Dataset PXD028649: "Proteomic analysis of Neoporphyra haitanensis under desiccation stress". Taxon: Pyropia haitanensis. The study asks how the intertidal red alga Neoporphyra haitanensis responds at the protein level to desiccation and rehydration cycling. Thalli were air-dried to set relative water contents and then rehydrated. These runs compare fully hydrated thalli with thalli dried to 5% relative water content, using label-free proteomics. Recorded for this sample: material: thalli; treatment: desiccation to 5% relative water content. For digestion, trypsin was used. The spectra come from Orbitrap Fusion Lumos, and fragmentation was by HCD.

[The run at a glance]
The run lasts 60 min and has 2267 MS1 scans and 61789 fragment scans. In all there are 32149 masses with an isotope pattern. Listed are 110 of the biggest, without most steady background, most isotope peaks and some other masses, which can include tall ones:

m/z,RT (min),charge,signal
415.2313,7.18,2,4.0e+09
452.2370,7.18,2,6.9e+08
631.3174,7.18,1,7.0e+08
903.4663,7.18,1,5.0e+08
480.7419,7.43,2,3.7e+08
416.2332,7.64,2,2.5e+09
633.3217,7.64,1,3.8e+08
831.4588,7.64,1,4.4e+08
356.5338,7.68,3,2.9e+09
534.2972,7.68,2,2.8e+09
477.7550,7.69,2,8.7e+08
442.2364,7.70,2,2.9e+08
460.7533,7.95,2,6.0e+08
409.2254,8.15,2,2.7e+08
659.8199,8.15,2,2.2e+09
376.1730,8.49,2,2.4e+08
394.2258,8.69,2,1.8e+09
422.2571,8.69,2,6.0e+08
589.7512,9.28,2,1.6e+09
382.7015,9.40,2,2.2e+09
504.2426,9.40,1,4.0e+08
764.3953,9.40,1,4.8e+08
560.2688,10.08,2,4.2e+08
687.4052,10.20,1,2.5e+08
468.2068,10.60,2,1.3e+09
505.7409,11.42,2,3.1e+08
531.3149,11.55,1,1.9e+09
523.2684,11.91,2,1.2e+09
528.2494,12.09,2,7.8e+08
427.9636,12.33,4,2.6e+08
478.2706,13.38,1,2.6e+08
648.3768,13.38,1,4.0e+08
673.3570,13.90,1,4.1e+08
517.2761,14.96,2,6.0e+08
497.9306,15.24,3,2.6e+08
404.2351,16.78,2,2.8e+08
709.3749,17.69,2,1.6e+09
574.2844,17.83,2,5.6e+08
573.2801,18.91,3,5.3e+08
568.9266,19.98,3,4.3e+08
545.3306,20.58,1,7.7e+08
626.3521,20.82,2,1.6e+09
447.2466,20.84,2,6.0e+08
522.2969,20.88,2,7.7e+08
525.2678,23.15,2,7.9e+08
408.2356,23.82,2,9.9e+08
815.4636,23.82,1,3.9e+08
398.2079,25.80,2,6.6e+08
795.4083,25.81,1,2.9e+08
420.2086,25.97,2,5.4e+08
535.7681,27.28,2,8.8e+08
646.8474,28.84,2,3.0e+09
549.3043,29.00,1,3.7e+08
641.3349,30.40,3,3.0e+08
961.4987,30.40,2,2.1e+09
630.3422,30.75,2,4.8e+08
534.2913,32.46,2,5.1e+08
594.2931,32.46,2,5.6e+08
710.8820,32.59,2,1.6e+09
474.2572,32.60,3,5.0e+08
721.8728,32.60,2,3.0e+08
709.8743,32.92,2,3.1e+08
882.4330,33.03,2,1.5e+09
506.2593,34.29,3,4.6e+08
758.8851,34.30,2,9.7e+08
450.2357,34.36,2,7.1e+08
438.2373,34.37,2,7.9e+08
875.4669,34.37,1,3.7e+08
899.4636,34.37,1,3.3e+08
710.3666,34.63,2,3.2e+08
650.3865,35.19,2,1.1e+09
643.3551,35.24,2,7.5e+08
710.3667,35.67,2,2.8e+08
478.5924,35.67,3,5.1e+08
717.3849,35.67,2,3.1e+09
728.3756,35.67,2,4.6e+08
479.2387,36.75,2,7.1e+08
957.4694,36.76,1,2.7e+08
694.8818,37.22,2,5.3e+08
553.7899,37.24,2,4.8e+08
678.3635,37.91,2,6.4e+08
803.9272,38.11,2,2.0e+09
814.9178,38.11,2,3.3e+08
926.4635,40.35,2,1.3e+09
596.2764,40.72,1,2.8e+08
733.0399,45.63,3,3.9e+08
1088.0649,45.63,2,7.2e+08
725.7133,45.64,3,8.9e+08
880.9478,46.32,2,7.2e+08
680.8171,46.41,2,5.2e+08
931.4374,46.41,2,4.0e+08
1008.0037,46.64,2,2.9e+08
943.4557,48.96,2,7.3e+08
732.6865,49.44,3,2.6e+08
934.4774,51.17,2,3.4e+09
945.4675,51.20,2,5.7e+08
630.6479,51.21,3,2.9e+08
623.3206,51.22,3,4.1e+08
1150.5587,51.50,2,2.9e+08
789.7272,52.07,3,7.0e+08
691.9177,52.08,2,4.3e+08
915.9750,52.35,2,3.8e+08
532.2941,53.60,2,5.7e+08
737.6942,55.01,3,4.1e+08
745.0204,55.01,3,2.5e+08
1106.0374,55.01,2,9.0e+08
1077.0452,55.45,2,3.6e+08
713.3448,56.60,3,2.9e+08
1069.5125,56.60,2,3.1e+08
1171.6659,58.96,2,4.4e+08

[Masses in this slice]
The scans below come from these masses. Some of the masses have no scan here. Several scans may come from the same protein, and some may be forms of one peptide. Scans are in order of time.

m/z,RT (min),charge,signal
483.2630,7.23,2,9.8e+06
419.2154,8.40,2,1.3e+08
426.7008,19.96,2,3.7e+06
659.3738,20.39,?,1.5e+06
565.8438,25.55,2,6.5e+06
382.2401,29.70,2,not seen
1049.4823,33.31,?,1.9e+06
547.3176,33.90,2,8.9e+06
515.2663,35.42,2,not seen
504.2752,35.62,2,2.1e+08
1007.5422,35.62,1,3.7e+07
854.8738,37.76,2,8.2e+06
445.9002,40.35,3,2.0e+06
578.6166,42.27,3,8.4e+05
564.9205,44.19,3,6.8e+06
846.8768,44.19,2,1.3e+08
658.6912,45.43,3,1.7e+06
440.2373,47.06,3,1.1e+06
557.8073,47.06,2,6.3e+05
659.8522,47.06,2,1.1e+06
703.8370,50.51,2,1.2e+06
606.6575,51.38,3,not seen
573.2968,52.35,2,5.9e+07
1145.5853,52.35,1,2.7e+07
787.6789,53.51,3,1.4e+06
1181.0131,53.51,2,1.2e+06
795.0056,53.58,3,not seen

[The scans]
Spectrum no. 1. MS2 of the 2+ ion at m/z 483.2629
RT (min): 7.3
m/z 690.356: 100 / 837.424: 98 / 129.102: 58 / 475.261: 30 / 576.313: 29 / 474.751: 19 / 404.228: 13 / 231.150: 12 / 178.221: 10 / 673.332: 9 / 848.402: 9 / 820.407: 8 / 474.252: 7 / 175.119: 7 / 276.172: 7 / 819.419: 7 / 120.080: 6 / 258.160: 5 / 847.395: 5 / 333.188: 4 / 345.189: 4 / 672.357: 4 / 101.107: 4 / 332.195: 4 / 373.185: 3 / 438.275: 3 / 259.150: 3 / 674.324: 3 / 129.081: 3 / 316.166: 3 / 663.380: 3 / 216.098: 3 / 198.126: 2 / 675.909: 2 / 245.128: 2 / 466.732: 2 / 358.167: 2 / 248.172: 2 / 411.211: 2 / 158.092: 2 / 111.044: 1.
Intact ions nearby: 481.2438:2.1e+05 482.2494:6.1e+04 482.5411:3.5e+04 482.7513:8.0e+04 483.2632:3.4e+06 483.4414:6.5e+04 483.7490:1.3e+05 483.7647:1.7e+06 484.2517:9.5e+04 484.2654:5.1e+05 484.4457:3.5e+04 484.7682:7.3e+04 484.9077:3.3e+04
Leading candidate: KFNTAAASR - 99%
Ions assigned: a1 101.107 | F immonium 120.080 | y1-17 158.092 | y1 175.119 | int. NT 216.098 | y2-17 245.128 | a2 248.172 | b2-18 258.160 | b2 276.172 | y3-17 316.166 | y3 333.188 | b3-17 373.185 | y4 404.228 | precursor-18^2 474.252 | precursor-17^2 474.751 | y5 475.261 | y6 576.313 | y7-17 673.332 | y7 690.356 | y8-18 819.419 | y8-17 820.407 | y8 837.424

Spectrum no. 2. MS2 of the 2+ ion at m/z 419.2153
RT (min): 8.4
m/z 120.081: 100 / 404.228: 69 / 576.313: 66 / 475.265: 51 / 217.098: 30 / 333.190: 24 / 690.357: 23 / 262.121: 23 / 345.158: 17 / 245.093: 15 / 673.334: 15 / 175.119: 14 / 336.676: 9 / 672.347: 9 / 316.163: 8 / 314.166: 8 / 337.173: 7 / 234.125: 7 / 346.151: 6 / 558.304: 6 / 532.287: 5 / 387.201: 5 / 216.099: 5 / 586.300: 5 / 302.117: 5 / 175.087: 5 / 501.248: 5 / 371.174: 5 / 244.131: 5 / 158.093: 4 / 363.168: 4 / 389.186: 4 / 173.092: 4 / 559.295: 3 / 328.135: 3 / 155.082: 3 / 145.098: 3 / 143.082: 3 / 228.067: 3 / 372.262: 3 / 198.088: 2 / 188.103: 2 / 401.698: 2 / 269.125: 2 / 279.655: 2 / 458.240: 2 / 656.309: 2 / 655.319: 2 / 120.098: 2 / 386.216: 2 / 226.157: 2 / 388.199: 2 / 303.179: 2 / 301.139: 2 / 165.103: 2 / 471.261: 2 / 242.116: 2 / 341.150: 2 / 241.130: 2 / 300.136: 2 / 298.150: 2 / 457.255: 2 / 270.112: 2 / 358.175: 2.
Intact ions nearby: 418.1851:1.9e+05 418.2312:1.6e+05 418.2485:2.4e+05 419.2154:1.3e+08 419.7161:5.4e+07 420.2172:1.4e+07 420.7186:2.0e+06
Compared with scan 1, the neutral mass is about 128.10 Da lighter. The peaks in common include that scan's y1, y3, y4, y5, y6 and y7.
Leading candidate: FNTAAASR - 99%
Ions assigned: F immonium 120.081 | int. AA 143.082 | int. TA-28 145.098 | int. TA-18 155.082 | y1-17 158.093 | int. TA 173.092 | y1 175.119 | int. NT-28 188.103 | int. NT-18 198.088 | int. NT 216.099 | a2 234.125 | int. TAA 244.131 | b2-17 245.093 | b2 262.121 | y6-18^2 279.655 | y3-17 316.163 | y3 333.190 | y7-18^2 336.676 | b3-18 345.158 | int. NTAA 358.175 | b3 363.168 | y4-18 386.216 | y4-17 387.201 | y4 404.228 | y5-18 457.255 | y5-17 458.240 | y5 475.265 | y6-18 558.304 | y6 576.313 | y7-18 672.347 | y7-17 673.334 | y7 690.357

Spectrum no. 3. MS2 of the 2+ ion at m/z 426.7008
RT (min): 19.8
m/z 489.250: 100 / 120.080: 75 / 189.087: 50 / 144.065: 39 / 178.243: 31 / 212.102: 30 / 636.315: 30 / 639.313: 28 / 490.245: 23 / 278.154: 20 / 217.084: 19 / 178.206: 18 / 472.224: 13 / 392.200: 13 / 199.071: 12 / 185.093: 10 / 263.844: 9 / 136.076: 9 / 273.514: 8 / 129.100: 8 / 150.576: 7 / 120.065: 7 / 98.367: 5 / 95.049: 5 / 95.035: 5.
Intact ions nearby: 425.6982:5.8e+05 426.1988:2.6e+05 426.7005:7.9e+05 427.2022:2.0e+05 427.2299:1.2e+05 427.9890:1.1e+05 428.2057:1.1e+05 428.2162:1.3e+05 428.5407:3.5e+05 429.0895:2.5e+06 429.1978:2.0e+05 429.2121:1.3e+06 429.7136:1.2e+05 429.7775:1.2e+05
Leading candidate: DTFPNMK - 98%
Ions assigned: F immonium 120.080 | a2 189.087 | b2-18 199.071 | int. PN 212.102 | b2 217.084 | y2 278.154 | y3 392.200 | y4-17 472.224 | y4 489.250 | y5 636.315

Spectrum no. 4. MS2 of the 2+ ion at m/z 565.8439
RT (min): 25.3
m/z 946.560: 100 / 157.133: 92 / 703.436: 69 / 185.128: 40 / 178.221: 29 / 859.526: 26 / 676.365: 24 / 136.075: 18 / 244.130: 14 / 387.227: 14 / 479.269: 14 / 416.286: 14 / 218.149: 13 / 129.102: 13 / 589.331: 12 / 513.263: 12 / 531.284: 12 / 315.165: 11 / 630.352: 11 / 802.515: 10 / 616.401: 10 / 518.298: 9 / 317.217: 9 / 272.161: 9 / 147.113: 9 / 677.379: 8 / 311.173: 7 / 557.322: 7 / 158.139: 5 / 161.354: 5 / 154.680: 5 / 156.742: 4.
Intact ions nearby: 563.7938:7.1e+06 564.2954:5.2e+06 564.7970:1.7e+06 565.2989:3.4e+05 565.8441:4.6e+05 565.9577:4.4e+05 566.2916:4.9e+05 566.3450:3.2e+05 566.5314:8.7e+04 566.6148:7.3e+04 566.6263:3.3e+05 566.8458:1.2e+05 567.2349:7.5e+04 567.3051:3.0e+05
Leading candidate: ALSGVSTVVVAK - 99%
Ions assigned: y1-18 129.102 | y1 147.113 | a2 157.133 | b2 185.128 | y2 218.149 | int. SGV 244.130 | b3 272.161 | b4-18 311.173 | y3 317.217 | int. VSTV 387.227 | y4 416.286 | precursor-17^2 557.322 | y6 616.401 | y7 703.436 | y8 802.515 | y9 859.526 | y10 946.560

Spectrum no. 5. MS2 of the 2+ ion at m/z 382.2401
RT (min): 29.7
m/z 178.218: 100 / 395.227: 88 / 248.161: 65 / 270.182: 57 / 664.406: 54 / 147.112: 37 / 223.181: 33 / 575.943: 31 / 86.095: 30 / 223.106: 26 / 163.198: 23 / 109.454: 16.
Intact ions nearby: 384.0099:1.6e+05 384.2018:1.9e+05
Leading candidate: VAVVFTK - 99%
Ions assigned: y1 147.112 | y2 248.161 | b3 270.182 | y3 395.227 | y6 664.406

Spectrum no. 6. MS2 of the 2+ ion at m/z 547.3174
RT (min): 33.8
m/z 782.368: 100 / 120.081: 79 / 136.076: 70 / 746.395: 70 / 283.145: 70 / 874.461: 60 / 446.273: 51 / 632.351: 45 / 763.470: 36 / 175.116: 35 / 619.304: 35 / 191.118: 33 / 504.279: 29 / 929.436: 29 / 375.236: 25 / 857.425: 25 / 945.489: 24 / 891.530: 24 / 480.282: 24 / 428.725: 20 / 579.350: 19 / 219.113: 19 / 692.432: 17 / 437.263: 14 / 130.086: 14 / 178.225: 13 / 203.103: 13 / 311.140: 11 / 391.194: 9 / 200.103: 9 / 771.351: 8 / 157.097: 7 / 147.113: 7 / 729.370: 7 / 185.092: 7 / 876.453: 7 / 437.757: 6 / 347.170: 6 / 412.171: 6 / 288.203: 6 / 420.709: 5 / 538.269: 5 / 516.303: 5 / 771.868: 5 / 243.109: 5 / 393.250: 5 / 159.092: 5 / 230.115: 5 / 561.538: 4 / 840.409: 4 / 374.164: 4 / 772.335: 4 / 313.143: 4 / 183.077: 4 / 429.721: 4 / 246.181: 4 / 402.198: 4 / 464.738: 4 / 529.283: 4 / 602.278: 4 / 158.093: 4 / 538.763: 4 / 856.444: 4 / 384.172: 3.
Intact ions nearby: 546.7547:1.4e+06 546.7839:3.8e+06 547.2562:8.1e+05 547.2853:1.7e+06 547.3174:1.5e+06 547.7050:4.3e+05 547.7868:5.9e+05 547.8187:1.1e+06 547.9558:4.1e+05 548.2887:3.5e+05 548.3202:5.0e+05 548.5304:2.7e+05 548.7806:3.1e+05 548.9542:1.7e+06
Leading candidate: TTQAIVSFVK - 99%
Ions assigned: F immonium 120.081 | y1-17 130.086 | y1 147.113 | b2-18 185.092 | b2 203.103 | y2 246.181 | y3-18 375.236 | y3 393.250 | b4 402.198 | y8-18^2 437.263 | y8-17^2 437.757 | y8^2 446.273 | y4 480.282 | y5 579.350 | y6 692.432 | y7 763.470 | y8 891.530

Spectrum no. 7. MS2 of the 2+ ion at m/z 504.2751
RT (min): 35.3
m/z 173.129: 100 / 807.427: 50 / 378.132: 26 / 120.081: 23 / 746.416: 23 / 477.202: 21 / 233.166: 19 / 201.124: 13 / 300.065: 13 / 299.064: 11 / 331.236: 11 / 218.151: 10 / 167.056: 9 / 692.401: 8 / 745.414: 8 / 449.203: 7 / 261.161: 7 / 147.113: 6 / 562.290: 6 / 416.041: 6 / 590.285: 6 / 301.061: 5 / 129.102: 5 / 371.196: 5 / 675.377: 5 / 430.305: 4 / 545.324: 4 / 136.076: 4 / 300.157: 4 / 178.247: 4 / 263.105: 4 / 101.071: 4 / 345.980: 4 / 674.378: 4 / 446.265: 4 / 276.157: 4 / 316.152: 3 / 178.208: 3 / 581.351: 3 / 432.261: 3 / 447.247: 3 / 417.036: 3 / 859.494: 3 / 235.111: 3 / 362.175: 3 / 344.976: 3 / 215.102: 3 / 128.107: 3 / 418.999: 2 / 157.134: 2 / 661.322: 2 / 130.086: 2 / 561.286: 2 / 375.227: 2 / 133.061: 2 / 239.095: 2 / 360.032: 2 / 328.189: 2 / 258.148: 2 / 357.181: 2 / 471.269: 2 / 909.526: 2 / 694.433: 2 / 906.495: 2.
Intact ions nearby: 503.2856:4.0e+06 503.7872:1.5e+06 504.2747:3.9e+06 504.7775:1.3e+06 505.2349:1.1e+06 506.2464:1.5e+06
Leading candidate: TVDFDVIAK - 99%
Ions assigned: F immonium 120.081 | y1-18 129.102 | y1-17 130.086 | y1 147.113 | a2 173.129 | b2 201.124 | int. VD 215.102 | y2 218.151 | int. DF 263.105 | b3 316.152 | int. DVI 328.189 | y3 331.236 | int. VDF 362.175 | int. DFD 378.132 | y4 430.305 | int. VDFD 477.202 | y6-17 675.377 | y6 692.401 | y7 807.427 | y8 906.495

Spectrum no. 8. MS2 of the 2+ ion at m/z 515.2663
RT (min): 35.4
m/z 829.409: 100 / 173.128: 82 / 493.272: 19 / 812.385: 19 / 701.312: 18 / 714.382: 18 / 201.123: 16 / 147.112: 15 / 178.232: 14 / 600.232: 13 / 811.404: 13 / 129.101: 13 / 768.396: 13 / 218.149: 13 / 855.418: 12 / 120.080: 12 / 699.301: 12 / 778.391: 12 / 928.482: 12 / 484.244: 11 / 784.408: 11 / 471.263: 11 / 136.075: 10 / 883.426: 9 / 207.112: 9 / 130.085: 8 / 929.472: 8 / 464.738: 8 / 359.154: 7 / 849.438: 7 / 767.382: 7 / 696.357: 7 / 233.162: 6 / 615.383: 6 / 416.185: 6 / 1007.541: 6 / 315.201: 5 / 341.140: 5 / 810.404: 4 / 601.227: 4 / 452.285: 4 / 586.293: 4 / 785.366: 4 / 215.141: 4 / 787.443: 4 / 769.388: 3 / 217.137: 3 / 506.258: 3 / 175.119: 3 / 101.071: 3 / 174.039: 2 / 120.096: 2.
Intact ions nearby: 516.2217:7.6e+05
Compared with scan 7, the neutral mass is about 21.98 Da heavier. The peaks in common include that scan's b2, y1 and y2. Shifted by that mass: scan 7's y6 to 714.382, y7 to 829.409, y8 to 928.482.
Leading candidate: TVDFDVIAK with a sodium ion in place of a proton (+21.982 Da); the site is not settled - 90%
Ions assigned: F immonium 120.080 | y1-18 129.101 | y1-17 130.085 | y1 147.112 | a2 173.128 | b2 201.123 | y2 218.149 | y8^2 464.738 | precursor-18^2 506.258 | b5 600.232 | y6-18 696.357 | b6 699.301 | y6 714.382 | y7-18 811.404 | b7 812.385 | y7 829.409 | b8 883.426 | y8 928.482

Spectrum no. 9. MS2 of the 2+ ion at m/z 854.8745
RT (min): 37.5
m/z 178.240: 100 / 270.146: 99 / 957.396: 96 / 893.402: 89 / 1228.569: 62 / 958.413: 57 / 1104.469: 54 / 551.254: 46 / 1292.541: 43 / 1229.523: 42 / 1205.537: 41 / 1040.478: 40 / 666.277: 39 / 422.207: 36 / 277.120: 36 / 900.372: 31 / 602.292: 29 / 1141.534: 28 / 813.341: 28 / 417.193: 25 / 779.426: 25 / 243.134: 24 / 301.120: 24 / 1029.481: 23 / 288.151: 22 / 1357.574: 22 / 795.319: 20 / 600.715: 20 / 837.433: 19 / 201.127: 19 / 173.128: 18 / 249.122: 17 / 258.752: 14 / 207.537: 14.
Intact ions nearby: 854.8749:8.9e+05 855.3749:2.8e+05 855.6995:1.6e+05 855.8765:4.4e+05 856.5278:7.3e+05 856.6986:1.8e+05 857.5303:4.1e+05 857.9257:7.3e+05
Leading candidate: SSIESTFGSFDEM(ox)QK - 99%
Ions assigned: int. IE 243.134 | int. TF 249.122 | b3-18 270.146 | b3 288.151 | b4 417.193 | y3 422.207 | y4 551.254 | y5 666.277 | y6-18 795.319 | y6 813.341 | y8-64 893.402 | y7 900.372 | y8 957.396 | y9 1104.469 | y11 1292.541

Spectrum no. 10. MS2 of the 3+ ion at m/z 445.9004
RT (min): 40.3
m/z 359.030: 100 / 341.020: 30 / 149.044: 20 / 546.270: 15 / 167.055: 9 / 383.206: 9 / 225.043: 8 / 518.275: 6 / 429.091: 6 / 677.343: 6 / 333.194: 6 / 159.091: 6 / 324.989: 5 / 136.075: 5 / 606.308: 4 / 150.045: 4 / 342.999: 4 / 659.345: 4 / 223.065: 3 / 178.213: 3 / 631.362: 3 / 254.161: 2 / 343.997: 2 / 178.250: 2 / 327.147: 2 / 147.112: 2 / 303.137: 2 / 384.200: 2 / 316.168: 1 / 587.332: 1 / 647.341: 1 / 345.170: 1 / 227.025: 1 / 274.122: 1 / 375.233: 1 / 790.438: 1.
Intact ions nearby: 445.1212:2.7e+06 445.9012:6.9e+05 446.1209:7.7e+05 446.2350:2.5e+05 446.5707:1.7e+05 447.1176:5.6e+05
Leading candidate: RPEYIASWWK - 99%
Ions assigned: Y immonium 136.075 | y1 147.112 | W immonium 159.091 | b2 254.161 | y2-17 316.168 | y2 333.194 | b3 383.206 | a4 518.275 | b4 546.270 | y4 606.308 | a5 631.362 | b5 659.345 | y5 677.343 | y6 790.438

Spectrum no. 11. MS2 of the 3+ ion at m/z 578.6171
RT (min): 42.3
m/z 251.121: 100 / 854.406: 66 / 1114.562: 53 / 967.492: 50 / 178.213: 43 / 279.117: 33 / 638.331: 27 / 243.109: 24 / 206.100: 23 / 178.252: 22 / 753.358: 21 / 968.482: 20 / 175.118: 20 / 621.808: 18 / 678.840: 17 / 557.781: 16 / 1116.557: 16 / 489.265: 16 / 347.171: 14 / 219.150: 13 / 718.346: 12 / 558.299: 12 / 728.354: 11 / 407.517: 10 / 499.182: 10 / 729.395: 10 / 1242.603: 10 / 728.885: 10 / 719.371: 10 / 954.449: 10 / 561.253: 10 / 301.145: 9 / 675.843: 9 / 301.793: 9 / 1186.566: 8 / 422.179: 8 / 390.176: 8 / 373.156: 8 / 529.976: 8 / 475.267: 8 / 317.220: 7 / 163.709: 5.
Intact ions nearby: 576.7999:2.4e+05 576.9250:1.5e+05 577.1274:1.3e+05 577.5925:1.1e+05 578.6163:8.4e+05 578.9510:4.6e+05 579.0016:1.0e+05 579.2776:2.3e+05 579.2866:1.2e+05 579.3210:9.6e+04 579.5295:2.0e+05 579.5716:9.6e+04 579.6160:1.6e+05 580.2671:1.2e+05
Leading candidate: MFVNGAFLTDYKGDR - 99%
Ions assigned: y1 175.118 | int. NGA 243.109 | a2 251.121 | b2 279.117 | y3 347.171 | y4 475.267 | y9^2 557.781 | y11^2 621.808 | y5 638.331 | y12^2 678.840 | y13-18^2 719.371 | y13^2 728.354 | y6 753.358 | y7 854.406 | y8 967.492 | y9 1114.562 | y11 1242.603

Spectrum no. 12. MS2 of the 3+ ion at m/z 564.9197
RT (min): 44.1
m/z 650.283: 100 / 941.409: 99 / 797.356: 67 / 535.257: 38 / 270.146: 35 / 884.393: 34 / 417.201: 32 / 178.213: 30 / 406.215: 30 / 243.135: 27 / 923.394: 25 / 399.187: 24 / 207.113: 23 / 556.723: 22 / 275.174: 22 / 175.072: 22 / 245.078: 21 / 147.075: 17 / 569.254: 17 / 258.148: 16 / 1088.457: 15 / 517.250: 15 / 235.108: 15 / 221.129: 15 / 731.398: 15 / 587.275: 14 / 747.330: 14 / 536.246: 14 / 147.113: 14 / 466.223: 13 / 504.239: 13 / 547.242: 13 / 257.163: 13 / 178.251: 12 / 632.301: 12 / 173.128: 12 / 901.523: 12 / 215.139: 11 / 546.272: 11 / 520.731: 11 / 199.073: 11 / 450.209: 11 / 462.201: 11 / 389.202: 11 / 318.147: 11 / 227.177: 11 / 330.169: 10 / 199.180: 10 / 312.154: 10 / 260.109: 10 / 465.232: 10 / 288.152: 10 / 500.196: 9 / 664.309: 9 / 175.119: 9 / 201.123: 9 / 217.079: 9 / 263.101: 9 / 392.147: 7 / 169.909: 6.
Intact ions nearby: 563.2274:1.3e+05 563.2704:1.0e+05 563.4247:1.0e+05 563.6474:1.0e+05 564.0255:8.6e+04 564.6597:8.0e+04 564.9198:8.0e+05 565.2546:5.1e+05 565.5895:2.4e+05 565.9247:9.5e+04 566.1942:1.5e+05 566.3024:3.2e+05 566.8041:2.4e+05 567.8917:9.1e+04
Against scan 9, this peptide measures about 16.00 Da lighter. The peaks in common include that scan's b3 and b4. Shifted by that mass: that scan's y3 to 406.215, y4 to 535.257, y5 to 650.283, y6 to 797.356, y7 to 884.393.
Leading candidate: SSIESTFGSFDEMQK - 99%
Ions assigned: a2 147.075 | y1 147.113 | int. SI-28 173.128 | b2 175.072 | int. SI 201.123 | int. SF-28 207.113 | int. IE-28 215.139 | int. SF 235.108 | int. IE 243.135 | int. DE 245.078 | y2-18 257.163 | y2-17 258.148 | int. MQ 260.109 | b3-18 270.146 | y2 275.174 | b3 288.152 | int. SIE-18 312.154 | int. SIE 330.169 | a4 389.202 | int. FDE 392.147 | b4-18 399.187 | y3 406.215 | b4 417.201 | y8-18^2 462.201 | b5 504.239 | y4-18 517.250 | y4 535.257 | b6-18 587.275 | y5 650.283 | y6 797.356 | y7 884.393 | y8-18 923.394 | y8 941.409

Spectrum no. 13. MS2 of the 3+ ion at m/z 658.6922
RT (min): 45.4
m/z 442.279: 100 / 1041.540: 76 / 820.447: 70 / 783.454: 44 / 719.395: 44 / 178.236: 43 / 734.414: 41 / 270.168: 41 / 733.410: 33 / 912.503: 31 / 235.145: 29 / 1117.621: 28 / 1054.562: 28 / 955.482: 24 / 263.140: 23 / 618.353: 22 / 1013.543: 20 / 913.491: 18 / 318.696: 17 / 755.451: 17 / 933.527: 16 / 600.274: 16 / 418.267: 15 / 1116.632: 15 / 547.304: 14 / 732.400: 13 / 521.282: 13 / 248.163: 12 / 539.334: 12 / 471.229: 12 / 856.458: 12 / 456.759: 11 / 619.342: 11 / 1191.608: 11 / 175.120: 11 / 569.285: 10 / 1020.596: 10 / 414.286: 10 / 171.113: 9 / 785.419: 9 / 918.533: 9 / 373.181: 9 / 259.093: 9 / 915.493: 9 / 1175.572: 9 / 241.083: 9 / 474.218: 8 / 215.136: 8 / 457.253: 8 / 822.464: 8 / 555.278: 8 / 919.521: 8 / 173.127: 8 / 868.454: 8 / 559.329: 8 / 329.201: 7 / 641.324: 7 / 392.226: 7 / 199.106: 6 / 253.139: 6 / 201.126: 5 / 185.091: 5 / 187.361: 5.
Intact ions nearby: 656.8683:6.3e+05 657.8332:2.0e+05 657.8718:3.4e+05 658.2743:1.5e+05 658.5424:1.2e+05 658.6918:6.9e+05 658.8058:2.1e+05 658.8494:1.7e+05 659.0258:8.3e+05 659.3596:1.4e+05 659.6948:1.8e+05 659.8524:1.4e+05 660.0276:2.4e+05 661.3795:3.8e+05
Leading candidate: unknown

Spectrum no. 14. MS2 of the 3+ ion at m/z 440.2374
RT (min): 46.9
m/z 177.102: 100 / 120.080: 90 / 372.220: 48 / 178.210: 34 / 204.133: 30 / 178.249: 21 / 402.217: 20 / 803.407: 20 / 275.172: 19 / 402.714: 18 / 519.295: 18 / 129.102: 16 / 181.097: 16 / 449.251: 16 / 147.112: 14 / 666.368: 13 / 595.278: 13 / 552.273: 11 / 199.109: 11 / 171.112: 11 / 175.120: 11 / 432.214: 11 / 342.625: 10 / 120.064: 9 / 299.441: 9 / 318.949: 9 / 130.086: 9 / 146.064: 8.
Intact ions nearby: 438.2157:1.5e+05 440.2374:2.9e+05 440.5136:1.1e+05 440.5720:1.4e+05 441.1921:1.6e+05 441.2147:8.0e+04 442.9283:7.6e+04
Leading candidate: GFPTIHFFPAGK - 99%
Ions assigned: F immonium 120.080 | y1-18 129.102 | y1-17 130.086 | y1 147.112 | int. PT-28 171.112 | a2 177.102 | int. PT-18 181.097 | int. PT 199.109 | y2 204.133 | y3 275.172 | y4 372.220 | y7^2 402.217 | int. PTIH 449.251 | y5 519.295 | y6 666.368 | y7 803.407

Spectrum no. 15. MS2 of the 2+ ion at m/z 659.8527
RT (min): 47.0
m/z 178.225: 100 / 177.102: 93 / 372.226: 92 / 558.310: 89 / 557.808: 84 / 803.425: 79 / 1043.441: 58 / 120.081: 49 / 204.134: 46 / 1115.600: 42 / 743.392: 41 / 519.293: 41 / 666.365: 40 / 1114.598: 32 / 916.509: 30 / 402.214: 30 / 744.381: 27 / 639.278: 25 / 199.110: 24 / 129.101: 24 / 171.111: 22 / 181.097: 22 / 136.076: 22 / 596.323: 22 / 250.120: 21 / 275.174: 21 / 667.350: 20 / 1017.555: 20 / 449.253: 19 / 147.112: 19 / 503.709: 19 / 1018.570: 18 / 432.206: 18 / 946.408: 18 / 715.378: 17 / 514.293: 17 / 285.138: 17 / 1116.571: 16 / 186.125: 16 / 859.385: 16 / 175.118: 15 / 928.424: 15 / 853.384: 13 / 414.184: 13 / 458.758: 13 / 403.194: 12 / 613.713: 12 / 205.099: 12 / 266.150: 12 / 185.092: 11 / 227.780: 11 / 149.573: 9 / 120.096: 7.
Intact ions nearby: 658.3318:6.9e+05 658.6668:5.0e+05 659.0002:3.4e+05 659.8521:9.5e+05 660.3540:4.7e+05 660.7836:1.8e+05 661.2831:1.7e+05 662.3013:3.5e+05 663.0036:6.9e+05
Same neutral mass as scan 14, in a different charge state and at about the same time. Recurring here: scan 14's y1, y2, y3, y4, y5, y6, y7 and y7^2.
Leading candidate: GFPTIHFFPAGK - 99%
Ions assigned: F immonium 120.081 | y1-18 129.101 | y1 147.112 | a2 177.102 | int. PT-18 181.097 | y2-18 186.125 | int. PT 199.110 | y2 204.134 | b2 205.099 | y3 275.174 | int. HF 285.138 | y4 372.226 | y7^2 402.214 | b4 403.194 | int. HFF 432.206 | int. PTIH 449.253 | y8^2 458.758 | y5 519.293 | y10^2 557.808 | y10^2 13C 558.310 | int. PTIHF 596.323 | y6 666.365 | int. PTIHFF 743.392 | y7 803.425 | y8 916.509 | y9 1017.555 | y10 1114.598 | y10 13C 1115.600

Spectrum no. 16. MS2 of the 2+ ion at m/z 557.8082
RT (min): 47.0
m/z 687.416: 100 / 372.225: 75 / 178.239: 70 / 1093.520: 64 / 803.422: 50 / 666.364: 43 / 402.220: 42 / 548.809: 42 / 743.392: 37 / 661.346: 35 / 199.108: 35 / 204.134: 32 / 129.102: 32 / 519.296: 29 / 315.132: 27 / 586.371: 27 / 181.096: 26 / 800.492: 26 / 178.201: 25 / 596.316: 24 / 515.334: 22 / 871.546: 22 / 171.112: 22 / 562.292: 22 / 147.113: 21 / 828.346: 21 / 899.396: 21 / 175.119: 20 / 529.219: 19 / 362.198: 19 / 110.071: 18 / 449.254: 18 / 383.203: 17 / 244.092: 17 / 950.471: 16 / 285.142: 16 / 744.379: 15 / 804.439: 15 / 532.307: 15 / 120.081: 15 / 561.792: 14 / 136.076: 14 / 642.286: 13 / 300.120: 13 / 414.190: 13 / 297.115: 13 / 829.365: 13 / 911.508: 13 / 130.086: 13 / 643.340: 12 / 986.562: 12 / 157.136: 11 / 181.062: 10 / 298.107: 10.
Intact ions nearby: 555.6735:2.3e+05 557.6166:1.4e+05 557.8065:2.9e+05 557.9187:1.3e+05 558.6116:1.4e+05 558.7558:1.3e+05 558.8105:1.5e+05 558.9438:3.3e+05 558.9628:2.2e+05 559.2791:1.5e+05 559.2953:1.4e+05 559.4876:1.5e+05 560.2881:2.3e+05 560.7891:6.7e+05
Relative to scan 14, this peptide measures about 204.09 Da lighter. The two peak together, so the shorter may have broken off the longer in the ion source. Recurring here: that scan's y1, y2, y4, y5, y6, y7 and y7^2.
Leading candidate: PTIHFFPAGK - 99%
Ions assigned: H immonium 110.071 | F immonium 120.081 | y1-18 129.102 | y1-17 130.086 | y1 147.113 | a2 171.112 | b2-18 181.096 | b2 199.108 | y2 204.134 | y4 372.225 | y7^2 402.220 | b4 449.254 | y5 519.296 | precursor-18^2 548.809 | b5 596.316 | y6 666.364 | b6 743.392 | y7 803.422

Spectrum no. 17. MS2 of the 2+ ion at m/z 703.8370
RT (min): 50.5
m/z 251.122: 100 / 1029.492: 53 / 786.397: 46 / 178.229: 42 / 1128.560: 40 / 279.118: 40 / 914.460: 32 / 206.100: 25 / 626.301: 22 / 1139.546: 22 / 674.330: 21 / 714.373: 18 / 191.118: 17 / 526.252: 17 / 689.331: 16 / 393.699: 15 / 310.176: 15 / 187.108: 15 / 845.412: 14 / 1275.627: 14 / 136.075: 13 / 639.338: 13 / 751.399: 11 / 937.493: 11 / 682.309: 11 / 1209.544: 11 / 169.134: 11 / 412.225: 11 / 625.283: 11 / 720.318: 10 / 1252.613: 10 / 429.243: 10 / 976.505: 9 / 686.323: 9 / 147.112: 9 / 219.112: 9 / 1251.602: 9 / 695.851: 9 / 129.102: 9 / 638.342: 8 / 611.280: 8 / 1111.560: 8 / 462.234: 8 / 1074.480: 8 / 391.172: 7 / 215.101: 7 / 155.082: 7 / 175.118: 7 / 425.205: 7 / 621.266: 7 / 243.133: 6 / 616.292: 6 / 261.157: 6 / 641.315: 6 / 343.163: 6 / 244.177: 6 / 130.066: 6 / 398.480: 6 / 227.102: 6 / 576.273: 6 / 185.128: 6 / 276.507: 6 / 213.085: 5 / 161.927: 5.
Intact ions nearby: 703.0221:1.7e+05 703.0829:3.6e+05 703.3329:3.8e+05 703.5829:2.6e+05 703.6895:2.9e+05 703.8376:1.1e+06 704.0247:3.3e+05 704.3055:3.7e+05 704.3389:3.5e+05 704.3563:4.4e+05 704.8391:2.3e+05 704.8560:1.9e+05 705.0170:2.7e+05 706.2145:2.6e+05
Leading candidate: MFVN(deam)GAFLTDYK - 99%
Ions assigned: y1-18 129.102 | Y immonium 136.075 | y1 147.112 | int. VN(deam)-28 187.108 | int. AF-28 191.118 | int. VN(deam) 215.101 | int. AF 219.112 | a2 251.122 | b2 279.118 | y2 310.176 | int. VN(deam)GA 343.163 | y6^2 393.699 | y3 425.205 | y4 526.252 | b6 621.266 | y5 639.338 | y6 786.397 | y8 914.460 | y9 1029.492 | y10 1128.560 | y11 1275.627

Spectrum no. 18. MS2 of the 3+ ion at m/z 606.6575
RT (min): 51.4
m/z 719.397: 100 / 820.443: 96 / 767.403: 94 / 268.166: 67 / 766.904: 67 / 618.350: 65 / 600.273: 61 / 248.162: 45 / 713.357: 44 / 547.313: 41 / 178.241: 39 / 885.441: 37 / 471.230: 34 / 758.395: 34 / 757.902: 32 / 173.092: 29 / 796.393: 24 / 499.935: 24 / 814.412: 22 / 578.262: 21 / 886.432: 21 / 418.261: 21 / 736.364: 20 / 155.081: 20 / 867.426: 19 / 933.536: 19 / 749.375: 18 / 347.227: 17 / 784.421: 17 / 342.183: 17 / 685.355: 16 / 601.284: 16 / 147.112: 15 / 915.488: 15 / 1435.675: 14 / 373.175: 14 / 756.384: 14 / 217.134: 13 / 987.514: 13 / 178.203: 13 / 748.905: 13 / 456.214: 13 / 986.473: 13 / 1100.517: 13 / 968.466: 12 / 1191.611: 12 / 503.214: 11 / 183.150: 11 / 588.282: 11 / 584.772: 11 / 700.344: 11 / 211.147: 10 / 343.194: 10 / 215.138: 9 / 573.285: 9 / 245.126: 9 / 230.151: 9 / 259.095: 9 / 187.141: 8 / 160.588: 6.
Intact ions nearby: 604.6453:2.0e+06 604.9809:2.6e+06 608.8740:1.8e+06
Leading candidate: none found

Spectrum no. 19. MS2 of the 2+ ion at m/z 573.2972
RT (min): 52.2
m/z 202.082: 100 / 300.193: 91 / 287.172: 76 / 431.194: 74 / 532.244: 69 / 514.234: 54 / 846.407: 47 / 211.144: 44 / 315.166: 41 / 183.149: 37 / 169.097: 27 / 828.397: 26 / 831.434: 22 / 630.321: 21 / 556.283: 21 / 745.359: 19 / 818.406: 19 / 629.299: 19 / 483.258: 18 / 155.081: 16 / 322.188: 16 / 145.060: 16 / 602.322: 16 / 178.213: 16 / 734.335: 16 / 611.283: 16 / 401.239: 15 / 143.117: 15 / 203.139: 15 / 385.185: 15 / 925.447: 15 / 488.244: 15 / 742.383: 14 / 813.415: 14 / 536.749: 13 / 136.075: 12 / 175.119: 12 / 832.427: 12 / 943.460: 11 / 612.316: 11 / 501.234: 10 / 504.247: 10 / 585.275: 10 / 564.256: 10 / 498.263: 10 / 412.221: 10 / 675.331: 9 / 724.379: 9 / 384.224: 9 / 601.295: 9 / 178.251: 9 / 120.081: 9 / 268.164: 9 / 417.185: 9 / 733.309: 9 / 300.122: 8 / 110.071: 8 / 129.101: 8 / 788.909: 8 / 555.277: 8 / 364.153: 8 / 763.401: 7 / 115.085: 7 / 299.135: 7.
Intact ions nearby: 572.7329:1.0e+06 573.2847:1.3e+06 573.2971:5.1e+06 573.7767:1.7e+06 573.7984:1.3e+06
Leading candidate: SGGLPAFDTPLA - 99%
Ions assigned: F immonium 120.081 | b2 145.060 | b3 202.082 | y2 203.139 | int. GLP 268.164 | a4 287.172 | y3 300.193 | b4 315.166 | int. FDT 364.153 | a5 384.224 | y4 401.239 | b5 412.221 | int. PAFD 431.194 | b6 483.258 | y5-18 498.263 | int. PAFDT 532.244 | b7-18 612.316 | int. PAFDTP 629.299 | b7 630.321 | b8 745.359 | y8-18 813.415 | a9 818.406 | b9-18 828.397 | y8 831.434 | b9 846.407 | b10-18 925.447 | b10 943.460

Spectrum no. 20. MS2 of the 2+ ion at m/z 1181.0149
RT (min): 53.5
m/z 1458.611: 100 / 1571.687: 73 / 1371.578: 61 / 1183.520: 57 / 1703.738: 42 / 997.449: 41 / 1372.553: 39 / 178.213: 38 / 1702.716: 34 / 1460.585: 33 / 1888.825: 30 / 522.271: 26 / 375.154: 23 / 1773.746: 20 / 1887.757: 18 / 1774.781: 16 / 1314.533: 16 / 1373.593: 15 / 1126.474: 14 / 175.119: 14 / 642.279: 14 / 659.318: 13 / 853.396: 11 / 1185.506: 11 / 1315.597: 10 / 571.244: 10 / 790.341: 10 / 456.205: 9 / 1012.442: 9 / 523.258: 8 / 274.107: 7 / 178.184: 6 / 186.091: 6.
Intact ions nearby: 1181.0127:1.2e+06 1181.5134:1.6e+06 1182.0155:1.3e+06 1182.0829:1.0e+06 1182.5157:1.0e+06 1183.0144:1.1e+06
Leading candidate: TSADVNAMLSGMGEGSAMEAFER - 99%
Ions assigned: y1 175.119 | int. SAD 274.107 | b4 375.154 | b5-18 456.205 | y4 522.271 | b6-17 571.244 | b7-17 642.279 | b8 790.341 | y7 853.396 | y9 997.449 | y10 1126.474 | y11 1183.520 | y12 1314.533 | y13 1371.578 | y14 1458.611 | y15 1571.687 | y16 1702.716 | y17 1773.746

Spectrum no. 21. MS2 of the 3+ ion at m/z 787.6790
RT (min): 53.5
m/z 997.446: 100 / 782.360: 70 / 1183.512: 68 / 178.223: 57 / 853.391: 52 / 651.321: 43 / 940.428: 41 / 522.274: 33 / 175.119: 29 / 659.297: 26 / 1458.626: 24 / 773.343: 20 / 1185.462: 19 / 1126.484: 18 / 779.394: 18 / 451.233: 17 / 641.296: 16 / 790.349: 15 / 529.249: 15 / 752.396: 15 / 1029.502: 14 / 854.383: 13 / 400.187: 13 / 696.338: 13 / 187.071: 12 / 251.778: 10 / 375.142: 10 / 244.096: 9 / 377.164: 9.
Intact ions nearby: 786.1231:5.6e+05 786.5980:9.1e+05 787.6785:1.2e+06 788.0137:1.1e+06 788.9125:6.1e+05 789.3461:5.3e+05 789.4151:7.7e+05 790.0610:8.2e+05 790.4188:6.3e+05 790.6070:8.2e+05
The same neutral mass as scan 20, at another charge and at about the same time. The peaks in common include that scan's b8, y1, y4, y7, y9, y10, y11 and y14.
Leading candidate: TSADVNAMLSGMGEGSAMEAFER - 99%
Ions assigned: y1 175.119 | int. AD 187.071 | int. GEG 244.096 | int. ADVN 400.187 | y3 451.233 | y4 522.274 | b7-18 641.296 | y5 651.321 | b7 659.297 | y6 782.360 | b8 790.349 | y7 853.391 | y8 940.428 | y9 997.446 | y10 1126.484 | y11 1183.512 | y14 1458.626

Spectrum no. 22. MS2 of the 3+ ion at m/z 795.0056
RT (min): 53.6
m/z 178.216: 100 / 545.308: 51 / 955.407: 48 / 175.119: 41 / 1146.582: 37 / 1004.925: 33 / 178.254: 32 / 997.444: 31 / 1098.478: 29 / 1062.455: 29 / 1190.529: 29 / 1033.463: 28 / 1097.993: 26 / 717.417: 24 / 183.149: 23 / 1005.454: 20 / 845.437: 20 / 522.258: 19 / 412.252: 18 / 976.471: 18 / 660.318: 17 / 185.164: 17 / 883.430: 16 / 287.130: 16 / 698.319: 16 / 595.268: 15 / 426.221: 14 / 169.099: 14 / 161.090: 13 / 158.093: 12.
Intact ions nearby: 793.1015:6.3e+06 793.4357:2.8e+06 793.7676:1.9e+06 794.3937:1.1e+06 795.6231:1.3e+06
Leading candidate: TSADVNAMLSGMGEGSAMEAFER with a sodium ion in place of a proton (+21.982 Da) (unlocalised) - 40%
Ions assigned: y1-17 158.093 | a2 161.090 | y1 175.119 | y2-17 287.130 | y4 522.258 | y18^2 955.407 | y9 997.444 | y19^2 1004.925 | y20^2 1062.455

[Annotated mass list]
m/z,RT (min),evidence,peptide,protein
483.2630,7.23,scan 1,KFNTAAASR,Superoxide dismutase (J9WJR6)
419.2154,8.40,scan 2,FNTAAASR,Superoxide dismutase (J9WJR6)
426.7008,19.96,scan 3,DTFPNMK,Uncharacterized protein (A0ACC3BSA1)
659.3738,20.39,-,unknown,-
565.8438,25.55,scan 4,ALSGVSTVVVAK,Uncharacterized protein (A0ACC3BSA1)
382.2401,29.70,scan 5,VAVVFTK,Uncharacterized protein (A0ACC3BSA1)
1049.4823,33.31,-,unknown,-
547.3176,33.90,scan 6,TTQAIVSFVK,Uncharacterized protein (A0ACC3BSA1)
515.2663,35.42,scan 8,"TVDFDVIAK plus a sodium ion in place of a proton (+21.982 Da), site not determined",Superoxide dismutase (J9WJR6)
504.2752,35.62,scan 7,TVDFDVIAK,Superoxide dismutase (J9WJR6)
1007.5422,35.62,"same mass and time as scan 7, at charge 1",TVDFDVIAK,Superoxide dismutase (J9WJR6)
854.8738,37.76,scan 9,SSIESTFGSFDEM(ox)QK,Superoxide dismutase (J9WJR6)
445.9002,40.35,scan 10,RPEYIASWWK,Superoxide dismutase (J9WJR6)
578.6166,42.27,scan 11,MFVNGAFLTDYKGDR,Uncharacterized protein (A0ACC3BSA1)
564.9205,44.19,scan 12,SSIESTFGSFDEMQK,Superoxide dismutase (J9WJR6)
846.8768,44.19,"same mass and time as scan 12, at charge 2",SSIESTFGSFDEMQK,Superoxide dismutase (J9WJR6)
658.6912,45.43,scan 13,unknown,-
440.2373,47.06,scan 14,GFPTIHFFPAGK,Uncharacterized protein (A0ACC3BSA1)
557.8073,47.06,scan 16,PTIHFFPAGK,Uncharacterized protein (A0ACC3BSA1)
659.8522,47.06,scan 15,GFPTIHFFPAGK,Uncharacterized protein (A0ACC3BSA1)
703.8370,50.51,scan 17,MFVN(deam)GAFLTDYK,Uncharacterized protein (A0ACC3BSA1)
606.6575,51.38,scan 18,unknown,-
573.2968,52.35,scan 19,SGGLPAFDTPLA,Superoxide dismutase (J9WJR6)
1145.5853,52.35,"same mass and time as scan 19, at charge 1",SGGLPAFDTPLA,Superoxide dismutase (J9WJR6)
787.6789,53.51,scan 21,TSADVNAMLSGMGEGSAMEAFER,Uncharacterized protein (A0ACC3BYZ2)
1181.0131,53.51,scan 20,TSADVNAMLSGMGEGSAMEAFER,Uncharacterized protein (A0ACC3BYZ2)
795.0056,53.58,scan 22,"TSADVNAMLSGMGEGSAMEAFER plus a sodium ion in place of a proton (+21.982 Da), site not determined (only a guess)","Uncharacterized protein (A0ACC3BYZ2), if the peptide is right"

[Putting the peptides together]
- Scans 1, 2, 7, 8, 9, 10, 12 and 19: 6 peptides of Superoxide dismutase (J9WJR6, Pyropia haitanensis). These scans cover residues 107-130, 188-206 and 213-224 of its 224 residues.
- Scans 3, 4, 5, 6, 11, 14, 15, 16 and 17: 8 peptides of Uncharacterized protein (I4F81_003466, A0ACC3BSA1, Pyropia yezoensis). These scans cover residues 732-756, 811-817, 891-897, 1048-1059 and 1075-1086 of its 1176 residues.